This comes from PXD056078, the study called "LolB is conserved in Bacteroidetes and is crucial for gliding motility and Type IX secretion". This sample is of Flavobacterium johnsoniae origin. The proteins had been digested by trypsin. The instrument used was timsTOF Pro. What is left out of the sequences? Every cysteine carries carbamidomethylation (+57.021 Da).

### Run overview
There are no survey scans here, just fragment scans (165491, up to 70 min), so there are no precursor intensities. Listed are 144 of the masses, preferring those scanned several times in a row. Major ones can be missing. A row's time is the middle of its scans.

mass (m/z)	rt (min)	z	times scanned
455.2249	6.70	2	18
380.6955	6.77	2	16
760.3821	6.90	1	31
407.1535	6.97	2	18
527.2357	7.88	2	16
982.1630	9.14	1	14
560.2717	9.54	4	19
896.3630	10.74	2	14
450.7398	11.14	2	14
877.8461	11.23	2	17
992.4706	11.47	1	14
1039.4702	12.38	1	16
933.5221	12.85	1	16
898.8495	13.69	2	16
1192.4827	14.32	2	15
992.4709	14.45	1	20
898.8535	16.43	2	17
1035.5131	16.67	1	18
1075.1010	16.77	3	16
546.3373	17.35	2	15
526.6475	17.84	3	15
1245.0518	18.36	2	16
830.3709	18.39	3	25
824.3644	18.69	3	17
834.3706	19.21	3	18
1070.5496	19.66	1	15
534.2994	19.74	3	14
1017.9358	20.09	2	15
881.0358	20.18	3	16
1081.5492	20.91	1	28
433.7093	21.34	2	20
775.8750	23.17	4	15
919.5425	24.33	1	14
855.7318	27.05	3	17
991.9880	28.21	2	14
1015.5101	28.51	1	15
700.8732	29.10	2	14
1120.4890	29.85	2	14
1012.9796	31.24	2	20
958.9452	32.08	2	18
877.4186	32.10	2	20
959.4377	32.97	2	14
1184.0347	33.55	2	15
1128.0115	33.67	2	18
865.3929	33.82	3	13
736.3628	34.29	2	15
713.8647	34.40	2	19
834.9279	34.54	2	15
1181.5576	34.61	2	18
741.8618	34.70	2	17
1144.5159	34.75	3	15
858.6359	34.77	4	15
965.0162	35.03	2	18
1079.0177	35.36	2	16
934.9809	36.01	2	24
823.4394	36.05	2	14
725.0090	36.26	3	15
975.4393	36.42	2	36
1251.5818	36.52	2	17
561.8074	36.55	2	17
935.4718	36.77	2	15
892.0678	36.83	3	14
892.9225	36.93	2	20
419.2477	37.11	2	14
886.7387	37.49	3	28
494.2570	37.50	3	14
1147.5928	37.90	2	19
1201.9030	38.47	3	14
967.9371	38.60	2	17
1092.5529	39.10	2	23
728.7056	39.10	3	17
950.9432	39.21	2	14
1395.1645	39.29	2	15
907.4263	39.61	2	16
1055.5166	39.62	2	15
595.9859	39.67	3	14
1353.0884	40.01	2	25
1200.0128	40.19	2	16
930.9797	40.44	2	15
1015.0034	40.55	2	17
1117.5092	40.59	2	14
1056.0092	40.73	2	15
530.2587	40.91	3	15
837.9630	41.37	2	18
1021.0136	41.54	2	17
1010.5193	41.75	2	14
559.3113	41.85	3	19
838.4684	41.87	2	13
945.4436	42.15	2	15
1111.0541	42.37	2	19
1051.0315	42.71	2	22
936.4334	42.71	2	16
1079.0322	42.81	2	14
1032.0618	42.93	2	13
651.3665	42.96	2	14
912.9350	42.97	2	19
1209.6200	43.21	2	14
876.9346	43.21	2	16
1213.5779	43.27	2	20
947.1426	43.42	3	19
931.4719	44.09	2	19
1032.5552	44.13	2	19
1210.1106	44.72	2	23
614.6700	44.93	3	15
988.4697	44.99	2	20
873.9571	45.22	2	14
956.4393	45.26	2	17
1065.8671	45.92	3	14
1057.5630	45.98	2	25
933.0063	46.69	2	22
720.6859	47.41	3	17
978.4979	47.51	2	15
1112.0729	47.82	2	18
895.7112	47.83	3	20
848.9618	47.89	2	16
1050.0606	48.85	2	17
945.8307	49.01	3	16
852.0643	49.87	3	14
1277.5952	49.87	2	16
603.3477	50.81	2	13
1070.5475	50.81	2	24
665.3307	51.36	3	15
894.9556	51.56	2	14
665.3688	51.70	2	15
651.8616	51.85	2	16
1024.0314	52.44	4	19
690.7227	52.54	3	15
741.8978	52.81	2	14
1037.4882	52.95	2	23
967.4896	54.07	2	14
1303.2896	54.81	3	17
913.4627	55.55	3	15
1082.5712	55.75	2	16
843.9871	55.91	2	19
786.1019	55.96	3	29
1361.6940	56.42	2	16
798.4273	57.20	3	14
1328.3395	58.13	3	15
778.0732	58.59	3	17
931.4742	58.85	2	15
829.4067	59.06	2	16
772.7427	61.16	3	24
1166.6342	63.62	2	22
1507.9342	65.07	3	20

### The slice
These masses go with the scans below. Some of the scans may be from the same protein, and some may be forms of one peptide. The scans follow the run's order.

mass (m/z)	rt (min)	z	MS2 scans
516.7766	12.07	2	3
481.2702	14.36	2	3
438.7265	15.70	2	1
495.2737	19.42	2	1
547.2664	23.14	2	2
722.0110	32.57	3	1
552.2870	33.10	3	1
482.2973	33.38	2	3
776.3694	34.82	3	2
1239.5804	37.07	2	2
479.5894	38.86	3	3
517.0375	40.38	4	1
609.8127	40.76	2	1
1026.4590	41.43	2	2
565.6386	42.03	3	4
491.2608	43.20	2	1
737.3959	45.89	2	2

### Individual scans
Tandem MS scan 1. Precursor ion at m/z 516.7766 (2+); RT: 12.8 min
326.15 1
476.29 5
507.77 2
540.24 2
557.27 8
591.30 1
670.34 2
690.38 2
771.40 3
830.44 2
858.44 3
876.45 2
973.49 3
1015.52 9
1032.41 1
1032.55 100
Putative peptide: RGEVDITSR - 0.99
From: Probable potassium transport system protein Kup (kup, A5FAI5)
Identified fragments:
326.15  b3-NH3
476.29  y4
540.24  b5-NH3
557.27  b5
690.38  y6
771.40  b7
830.44  a8
858.44  b8
876.45  y8
1032.55  prec

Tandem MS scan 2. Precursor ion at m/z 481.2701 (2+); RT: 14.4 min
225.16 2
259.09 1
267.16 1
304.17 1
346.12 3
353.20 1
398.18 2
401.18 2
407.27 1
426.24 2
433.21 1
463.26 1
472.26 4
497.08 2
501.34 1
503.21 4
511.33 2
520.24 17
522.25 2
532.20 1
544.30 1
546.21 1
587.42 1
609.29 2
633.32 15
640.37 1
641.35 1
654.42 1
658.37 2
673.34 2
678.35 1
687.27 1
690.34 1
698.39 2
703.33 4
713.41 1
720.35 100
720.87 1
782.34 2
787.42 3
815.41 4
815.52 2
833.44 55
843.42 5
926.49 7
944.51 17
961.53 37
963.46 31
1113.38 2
Putative peptide: KLSLSEER - 0.99
From: Probable potassium transport system protein Kup (kup, A5FAI5)
Identified fragments:
225.16  b2-NH3
433.21  y3
472.26  prec-H2O^2+
503.21  y4-NH3
511.33  b5-H2O
520.24  y4
633.32  y5
640.37  b6-H2O
641.35  b6-NH3
658.37  b6
703.33  y6-NH3
720.35  y6
787.42  b7
815.41  y7-H2O
833.44  y7
961.53  prec

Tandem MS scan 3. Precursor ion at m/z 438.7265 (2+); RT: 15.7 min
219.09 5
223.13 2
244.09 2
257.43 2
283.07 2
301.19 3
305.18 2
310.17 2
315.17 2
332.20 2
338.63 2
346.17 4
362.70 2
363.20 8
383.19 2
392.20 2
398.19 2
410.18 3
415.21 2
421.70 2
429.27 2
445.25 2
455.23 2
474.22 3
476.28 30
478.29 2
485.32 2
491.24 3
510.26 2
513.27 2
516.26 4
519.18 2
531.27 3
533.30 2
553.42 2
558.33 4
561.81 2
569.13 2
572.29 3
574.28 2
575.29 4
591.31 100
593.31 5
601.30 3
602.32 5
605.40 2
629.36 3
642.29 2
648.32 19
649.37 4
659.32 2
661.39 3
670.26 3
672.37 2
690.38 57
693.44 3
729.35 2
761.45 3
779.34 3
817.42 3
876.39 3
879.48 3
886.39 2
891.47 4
Putative peptide: GEVDITSR - 0.99
From: Probable potassium transport system protein Kup (kup, A5FAI5)
Identified fragments:
363.20  y3
476.28  y4
574.28  y5-NH3
591.31  y5
672.37  y6-H2O
690.38  y6

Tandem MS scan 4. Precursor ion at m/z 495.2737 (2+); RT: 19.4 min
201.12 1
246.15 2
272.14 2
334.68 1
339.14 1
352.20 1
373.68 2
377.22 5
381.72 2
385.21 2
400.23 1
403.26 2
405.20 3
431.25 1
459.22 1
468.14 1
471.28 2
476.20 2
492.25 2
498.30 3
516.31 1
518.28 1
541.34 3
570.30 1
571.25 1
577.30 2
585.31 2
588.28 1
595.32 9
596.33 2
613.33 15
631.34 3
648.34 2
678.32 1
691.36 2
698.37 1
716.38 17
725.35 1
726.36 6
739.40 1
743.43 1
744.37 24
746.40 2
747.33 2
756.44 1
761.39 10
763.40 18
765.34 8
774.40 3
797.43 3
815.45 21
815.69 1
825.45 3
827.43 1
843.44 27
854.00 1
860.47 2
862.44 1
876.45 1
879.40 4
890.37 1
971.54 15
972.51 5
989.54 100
Putative peptide: EVIRDMVK - 0.80
From: Probable potassium transport system protein Kup (kup, A5FAI5), if the peptide is right
Identified fragments:
201.12  a2
377.22  y3
492.25  y4
498.30  b4
595.32  b5-H2O
613.33  b5
648.34  y5
716.38  a6
726.36  b6-H2O
743.43  y6-H2O
744.37  b6
815.45  a7
843.44  b7
989.54  prec

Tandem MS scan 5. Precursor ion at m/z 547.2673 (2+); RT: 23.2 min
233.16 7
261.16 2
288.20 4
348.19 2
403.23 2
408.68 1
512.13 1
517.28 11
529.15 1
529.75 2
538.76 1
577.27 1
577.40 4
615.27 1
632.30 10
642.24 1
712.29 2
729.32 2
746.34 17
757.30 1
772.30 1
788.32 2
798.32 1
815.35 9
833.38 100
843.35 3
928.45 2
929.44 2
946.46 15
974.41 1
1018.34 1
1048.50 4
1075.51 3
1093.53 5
Putative peptide: FLSNDNDLR - 0.99
From: Probable potassium transport system protein Kup (kup, A5FAI5)
Identified fragments:
233.16  a2
261.16  b2
288.20  y2
348.19  b3
403.23  y3
408.68  y7-NH3^2+
517.28  y4
538.76  prec-NH3^2+
577.27  b5
615.27  y5-NH3
632.30  y5
729.32  y6-NH3
746.34  y6
788.32  b7-H2O
833.38  y7
928.45  y8-H2O
929.44  y8-NH3
946.46  y8
1093.53  prec

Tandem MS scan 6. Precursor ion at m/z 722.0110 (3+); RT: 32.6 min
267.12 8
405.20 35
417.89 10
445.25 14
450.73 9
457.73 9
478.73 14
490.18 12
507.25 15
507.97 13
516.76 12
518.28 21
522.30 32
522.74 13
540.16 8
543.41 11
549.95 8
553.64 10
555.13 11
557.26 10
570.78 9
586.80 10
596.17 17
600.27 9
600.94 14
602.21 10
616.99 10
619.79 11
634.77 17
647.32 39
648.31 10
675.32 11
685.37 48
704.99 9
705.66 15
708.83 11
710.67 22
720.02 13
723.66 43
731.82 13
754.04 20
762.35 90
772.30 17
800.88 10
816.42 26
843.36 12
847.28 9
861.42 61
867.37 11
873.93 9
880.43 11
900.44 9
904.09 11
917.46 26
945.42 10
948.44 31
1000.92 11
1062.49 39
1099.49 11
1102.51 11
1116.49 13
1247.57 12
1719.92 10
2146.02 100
Putative peptide: ATHLVYMTNANSVDELEEK - 0.99
From: Probable potassium transport system protein Kup (kup, A5FAI5)
Identified fragments:
405.20  y3
507.25  b9-H2O^2+
518.28  y4
522.30  b5
522.74  y9-H2O^2+
600.27  b11-NH3^2+
647.32  y5
685.37  b6
731.82  y13-NH3^2+
762.35  y6
816.42  b7
861.42  y7
880.43  b16^2+
917.46  b8
948.44  y8
1062.49  y9
1116.49  y10-NH3
1247.57  y11

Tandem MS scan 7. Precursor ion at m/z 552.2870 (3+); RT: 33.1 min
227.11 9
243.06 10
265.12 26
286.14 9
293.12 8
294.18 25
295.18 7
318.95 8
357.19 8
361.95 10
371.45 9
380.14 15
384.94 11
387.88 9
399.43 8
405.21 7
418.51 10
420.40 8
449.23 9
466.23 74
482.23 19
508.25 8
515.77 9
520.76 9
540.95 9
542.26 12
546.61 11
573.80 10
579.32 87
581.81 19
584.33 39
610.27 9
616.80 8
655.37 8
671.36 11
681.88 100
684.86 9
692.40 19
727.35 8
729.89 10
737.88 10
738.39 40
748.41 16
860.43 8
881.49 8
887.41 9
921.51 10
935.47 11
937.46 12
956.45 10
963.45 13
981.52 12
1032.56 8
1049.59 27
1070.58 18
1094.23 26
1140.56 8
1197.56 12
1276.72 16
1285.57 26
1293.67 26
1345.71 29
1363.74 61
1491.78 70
Putative peptide: YESLNKNNIIGDFK - 0.99
From: Probable potassium transport system protein Kup (kup, A5FAI5)
Identified fragments:
265.12  a2
286.14  int. IGD
293.12  b2
294.18  y2
357.19  int. NKN
380.14  b3
466.23  y4
482.23  b8^2+
546.61  prec-NH3^3+
579.32  y5
581.81  y10^2+
681.88  y12^2+
692.40  y6
737.88  y13-NH3^2+
963.45  b8
1345.71  y12-NH3
1491.78  y13

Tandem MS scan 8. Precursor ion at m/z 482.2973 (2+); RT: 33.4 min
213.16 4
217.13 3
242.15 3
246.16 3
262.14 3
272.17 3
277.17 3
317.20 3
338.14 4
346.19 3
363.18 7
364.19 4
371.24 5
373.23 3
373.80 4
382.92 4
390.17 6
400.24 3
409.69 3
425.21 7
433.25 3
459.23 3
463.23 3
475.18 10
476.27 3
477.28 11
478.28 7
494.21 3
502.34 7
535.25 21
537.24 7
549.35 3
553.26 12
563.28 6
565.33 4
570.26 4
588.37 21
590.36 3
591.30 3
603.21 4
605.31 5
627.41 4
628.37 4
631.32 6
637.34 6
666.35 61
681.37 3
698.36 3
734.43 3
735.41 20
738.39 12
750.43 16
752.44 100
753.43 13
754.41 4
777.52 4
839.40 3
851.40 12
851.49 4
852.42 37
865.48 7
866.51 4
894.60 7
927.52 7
Putative peptide: VIYSILQK - 0.80
From: Probable potassium transport system protein Kup (kup, A5FAI5), if the peptide is right
Identified fragments:
213.16  b2
588.37  y5

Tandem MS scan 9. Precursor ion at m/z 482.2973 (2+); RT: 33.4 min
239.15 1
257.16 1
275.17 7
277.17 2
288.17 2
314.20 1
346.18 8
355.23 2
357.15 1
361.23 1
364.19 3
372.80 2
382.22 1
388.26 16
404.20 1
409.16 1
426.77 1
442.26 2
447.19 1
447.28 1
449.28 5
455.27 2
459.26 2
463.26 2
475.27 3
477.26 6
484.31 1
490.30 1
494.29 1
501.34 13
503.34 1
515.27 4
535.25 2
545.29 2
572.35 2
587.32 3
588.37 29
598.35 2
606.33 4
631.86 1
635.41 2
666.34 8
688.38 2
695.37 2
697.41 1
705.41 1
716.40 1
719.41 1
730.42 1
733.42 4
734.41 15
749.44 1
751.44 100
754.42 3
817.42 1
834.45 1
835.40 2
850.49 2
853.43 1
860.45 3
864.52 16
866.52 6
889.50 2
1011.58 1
Putative peptide: VIYSILQK - 0.99
From: Probable potassium transport system protein Kup (kup, A5FAI5)
Identified fragments:
275.17  y2
355.23  int. ILQ
388.26  y3
463.26  b4
484.31  y4-NH3
501.34  y4
588.37  y5
733.42  y6-H2O
734.41  y6-NH3
751.44  y6
864.52  y7

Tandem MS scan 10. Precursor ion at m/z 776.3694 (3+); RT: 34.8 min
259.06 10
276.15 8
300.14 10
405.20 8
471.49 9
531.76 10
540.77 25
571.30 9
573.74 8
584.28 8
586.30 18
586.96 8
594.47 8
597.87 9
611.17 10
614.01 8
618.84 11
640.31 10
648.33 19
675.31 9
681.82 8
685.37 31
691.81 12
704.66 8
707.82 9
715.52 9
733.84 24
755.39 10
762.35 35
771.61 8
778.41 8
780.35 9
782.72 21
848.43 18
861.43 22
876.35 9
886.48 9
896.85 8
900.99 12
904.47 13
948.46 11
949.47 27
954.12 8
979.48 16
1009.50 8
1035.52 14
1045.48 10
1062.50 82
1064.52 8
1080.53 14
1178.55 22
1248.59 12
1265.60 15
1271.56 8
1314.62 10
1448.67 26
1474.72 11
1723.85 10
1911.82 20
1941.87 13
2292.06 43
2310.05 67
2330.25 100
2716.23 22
Against scan 6, the neutral mass is about 163.08 Da heavier. Shared peaks include scan 6's y3, y6, y7, y8 and y9. Moved by the same mass: scan 6's b5 to 685.37 (b6 here), b6 to 848.43 (b7 here), b7 to 979.48 (b8 here), b8 to 1080.53 (b9 here).
Putative peptide: YATHLVYMTNANSVDELEEK - 0.99
From: Probable potassium transport system protein Kup (kup, A5FAI5)
Identified fragments:
276.15  y2
405.20  y3
531.76  b9-H2O^2+
540.77  b9^2+
586.30  b5
681.82  b12-NH3^2+
685.37  b6
733.84  b13^2+
762.35  y6
848.43  b7
861.43  y7
948.46  y8
979.48  b8
1045.48  y9-NH3
1062.50  y9
1080.53  b9
1248.59  b11-NH3
1265.60  b11
1448.67  b13-H2O

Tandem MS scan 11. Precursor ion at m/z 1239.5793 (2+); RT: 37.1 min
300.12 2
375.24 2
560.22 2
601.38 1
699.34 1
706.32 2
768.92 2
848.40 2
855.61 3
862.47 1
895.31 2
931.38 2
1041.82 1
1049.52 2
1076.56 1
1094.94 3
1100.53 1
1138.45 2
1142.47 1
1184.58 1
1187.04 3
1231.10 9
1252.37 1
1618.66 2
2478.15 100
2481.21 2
Putative peptide: SETGGAGNQEASNDANLFNNIQVK - 0.60
From: Altronate hydrolase (SAMN05444388_10713, A0A1M6YIP9), if the peptide is right
Identified fragments:
300.12  b3-H2O
560.22  b7
862.47  y7
931.38  b10
1187.04  y23-H2O^2+
2478.15  prec

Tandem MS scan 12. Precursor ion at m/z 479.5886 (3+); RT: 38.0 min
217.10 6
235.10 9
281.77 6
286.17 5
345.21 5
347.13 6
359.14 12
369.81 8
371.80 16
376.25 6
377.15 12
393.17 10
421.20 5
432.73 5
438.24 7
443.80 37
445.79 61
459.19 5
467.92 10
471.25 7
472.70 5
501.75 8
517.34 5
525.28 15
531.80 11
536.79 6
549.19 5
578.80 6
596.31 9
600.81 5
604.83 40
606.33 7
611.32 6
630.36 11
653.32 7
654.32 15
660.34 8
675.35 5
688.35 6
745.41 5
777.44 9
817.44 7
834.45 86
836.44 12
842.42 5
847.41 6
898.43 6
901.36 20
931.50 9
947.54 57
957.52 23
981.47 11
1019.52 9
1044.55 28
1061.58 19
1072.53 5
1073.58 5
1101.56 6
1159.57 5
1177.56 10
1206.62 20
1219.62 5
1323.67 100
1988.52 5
Putative peptide: IDFNLGFREPTK - 0.99
From: Probable potassium transport system protein Kup (kup, A5FAI5)
Identified fragments:
345.21  y3
596.31  y10-NH3^2+
604.83  y10^2+
630.36  y5
653.32  y11-H2O^2+
660.34  b6
777.44  y6
817.44  y7-NH3
834.45  y7
947.54  y8
1044.55  y9-NH3
1061.58  y9
1323.67  y11

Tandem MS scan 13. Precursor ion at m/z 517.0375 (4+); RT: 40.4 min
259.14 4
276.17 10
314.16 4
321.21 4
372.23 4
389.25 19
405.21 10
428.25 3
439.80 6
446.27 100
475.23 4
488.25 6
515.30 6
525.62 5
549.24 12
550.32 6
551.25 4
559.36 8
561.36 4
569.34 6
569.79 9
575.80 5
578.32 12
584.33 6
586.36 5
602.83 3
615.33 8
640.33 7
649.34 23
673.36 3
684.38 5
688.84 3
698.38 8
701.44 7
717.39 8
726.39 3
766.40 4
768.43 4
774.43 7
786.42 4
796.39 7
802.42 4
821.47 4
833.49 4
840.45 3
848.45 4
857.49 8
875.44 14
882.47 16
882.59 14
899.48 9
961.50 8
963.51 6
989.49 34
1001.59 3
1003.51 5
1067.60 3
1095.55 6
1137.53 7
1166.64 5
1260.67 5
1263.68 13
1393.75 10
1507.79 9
Putative peptide: IEKFPMVLHAPENIGLTR - 0.90
From: Probable potassium transport system protein Kup (kup, A5FAI5)
Identified fragments:
259.14  y2-NH3
276.17  y2
372.23  y3-NH3
389.25  y3
446.27  y4
559.36  y5
578.32  int. PMVLH
717.39  y13-NH3^2+
774.43  y14^2+
882.47  y8-NH3
899.48  y8
1166.64  b10
1263.68  b11

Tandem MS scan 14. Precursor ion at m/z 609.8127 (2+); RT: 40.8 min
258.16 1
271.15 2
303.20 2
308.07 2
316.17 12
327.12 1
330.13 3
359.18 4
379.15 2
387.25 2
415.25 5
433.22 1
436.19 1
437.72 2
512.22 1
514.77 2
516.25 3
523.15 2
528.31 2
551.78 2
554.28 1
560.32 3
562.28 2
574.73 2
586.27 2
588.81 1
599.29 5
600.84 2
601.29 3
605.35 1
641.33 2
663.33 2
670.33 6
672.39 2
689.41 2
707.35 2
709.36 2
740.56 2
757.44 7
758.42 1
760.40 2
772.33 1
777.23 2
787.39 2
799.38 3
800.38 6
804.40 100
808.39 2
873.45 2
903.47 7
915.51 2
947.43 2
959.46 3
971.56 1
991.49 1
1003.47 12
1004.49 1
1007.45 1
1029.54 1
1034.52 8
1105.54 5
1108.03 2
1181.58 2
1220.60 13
Putative peptide: IAMVPFNVGDR - 0.90
From: Altronate hydrolase (SAMN05444388_10713, A0A1M6YIP9)
Identified fragments:
316.17  b3
707.35  y6
804.40  y7
903.47  y8
1034.52  y9
1105.54  y10
Likely interfering peptide: ITGFEAGYGFR, 2+, precursor 609.30. Ions: y5 599.29, y6 670.33, y7 799.38, y9 1003.47

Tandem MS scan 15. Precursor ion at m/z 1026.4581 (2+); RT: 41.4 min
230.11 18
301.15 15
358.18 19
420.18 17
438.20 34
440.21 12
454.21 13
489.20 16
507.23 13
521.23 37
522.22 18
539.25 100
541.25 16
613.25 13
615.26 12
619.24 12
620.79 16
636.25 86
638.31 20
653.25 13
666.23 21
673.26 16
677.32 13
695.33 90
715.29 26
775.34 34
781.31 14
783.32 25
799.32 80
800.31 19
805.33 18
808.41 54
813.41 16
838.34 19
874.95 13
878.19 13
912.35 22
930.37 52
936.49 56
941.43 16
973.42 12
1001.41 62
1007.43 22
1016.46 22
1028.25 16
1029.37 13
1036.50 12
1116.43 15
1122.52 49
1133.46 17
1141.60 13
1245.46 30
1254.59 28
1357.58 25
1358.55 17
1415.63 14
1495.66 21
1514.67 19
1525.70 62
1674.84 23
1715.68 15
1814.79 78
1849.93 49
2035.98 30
Putative peptide: no peptide assigned

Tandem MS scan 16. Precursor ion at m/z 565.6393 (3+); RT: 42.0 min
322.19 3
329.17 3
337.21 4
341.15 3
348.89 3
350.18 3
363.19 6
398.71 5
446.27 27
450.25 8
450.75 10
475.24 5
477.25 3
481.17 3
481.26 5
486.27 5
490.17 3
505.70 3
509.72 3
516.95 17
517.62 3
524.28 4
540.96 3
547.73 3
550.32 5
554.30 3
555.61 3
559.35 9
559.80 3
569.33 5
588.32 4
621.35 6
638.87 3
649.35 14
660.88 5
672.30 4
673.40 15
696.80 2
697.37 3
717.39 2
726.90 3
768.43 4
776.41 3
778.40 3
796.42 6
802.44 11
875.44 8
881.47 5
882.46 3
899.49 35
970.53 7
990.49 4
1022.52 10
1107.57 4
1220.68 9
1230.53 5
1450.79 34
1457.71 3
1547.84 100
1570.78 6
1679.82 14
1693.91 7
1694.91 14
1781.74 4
Against scan 13, this peptide measures about 370.22 Da lighter. Recurring here: that scan's y4, y5 and y8. Moved by the same mass: scan 13's b10 to 796.42 (b7 here).
Putative peptide: FPMVLHAPENIGLTR - 0.99
From: Probable potassium transport system protein Kup (kup, A5FAI5)
Identified fragments:
322.19  int. LHA
337.21  y6^2+
363.19  b6^2+
398.71  b7^2+
446.27  y4
450.25  y8^2+
475.24  b4
477.25  y9-NH3^2+
481.26  int. MVLH
554.30  y10^2+
559.35  y5
588.32  b5
649.35  int. PMVLHA
673.40  y6
717.39  y13-NH3^2+
778.40  b7-H2O
796.42  b7
802.44  y7
881.47  y8-H2O
882.46  y8-NH3
899.49  y8
970.53  y9
1022.52  b9
1107.57  y10
1220.68  y11
1450.79  y13
1547.84  y14
1694.91  prec

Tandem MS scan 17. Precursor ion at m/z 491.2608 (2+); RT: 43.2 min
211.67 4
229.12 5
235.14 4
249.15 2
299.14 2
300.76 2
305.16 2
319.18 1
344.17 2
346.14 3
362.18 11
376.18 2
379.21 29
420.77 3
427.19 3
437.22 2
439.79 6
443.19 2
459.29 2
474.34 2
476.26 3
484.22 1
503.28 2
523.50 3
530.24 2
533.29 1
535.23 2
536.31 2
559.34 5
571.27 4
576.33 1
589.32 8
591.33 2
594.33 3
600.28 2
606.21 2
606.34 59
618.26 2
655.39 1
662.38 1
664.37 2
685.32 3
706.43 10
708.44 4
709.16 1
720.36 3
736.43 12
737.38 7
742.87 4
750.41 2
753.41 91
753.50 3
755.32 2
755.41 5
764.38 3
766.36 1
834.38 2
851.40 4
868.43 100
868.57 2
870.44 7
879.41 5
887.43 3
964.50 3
Against scan 12, this peptide measures about 455.24 Da lighter. Shifted by that mass: scan 12's y7 to 379.21 (y3 here), y9 to 606.34 (y5 here), y11 to 868.43 (y7 here).
Putative peptide: IDFNLGFR - 0.85
From: Probable potassium transport system protein Kup (kup, A5FAI5)
Identified fragments:
229.12  b2
305.16  y2-NH3
362.18  y3-NH3
379.21  y3
589.32  y5-NH3
606.34  y5
753.41  y6
851.40  y7-NH3
868.43  y7

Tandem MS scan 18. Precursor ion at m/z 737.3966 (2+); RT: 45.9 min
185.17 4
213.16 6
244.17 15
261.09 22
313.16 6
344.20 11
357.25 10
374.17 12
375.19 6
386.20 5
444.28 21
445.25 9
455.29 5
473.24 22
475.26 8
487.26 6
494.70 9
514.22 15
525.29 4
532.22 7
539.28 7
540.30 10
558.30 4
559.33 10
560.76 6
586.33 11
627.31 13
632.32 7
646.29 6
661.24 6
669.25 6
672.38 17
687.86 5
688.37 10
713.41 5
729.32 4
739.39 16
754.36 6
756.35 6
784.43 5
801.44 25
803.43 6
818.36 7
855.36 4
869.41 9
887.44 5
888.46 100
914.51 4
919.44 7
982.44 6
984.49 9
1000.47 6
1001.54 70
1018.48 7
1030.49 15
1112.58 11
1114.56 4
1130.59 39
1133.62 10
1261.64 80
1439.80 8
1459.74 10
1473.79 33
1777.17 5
Putative peptide: VLMELSEDLSIPK - 0.99
From: Probable potassium transport system protein Kup (kup, A5FAI5)
Identified fragments:
185.17  a2
213.16  b2
344.20  b3
357.25  y3
374.17  int. LME
444.28  y4
473.24  b4
487.26  int. LMEL
586.33  b5
672.38  y6
687.86  y12^2+
801.44  y7
888.46  y8
1001.54  y9
1030.49  b9
1112.58  y10-H2O
1130.59  y10
1261.64  y11
1473.79  prec

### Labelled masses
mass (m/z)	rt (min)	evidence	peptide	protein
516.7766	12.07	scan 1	RGEVDITSR	kup
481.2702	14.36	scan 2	KLSLSEER	kup
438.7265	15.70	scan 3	GEVDITSR	kup
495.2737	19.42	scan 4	EVIRDMVK (uncertain)	kup, if the peptide is right
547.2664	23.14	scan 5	FLSNDNDLR	kup
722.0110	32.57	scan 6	ATHLVYMTNANSVDELEEK	kup
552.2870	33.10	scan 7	YESLNKNNIIGDFK	kup
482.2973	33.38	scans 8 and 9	VIYSILQK	kup
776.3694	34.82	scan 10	YATHLVYMTNANSVDELEEK	kup
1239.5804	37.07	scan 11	SETGGAGNQEASNDANLFNNIQVK (uncertain)	Altronate hydrolase (A0A1M6YIP9), if the peptide is right
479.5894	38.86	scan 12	IDFNLGFREPTK	kup
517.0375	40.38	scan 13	IEKFPMVLHAPENIGLTR	kup
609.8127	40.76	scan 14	IAMVPFNVGDR	Altronate hydrolase (A0A1M6YIP9)
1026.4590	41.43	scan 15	unknown	-
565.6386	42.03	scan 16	FPMVLHAPENIGLTR	kup
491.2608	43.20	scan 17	IDFNLGFR	kup
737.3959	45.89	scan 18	VLMELSEDLSIPK	kup

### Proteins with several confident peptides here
- Scans 1, 2, 3, 5, 6, 7, 9, 10, 12, 13, 16, 17 and 18: 13 peptides of Probable potassium transport system protein Kup (kup, A5FAI5). These scans cover residues 464-504, 541-552, 567-589, 596-604, 619-626 and 637-654 of its 657 residues. Scans 4 and 8 may belong here too.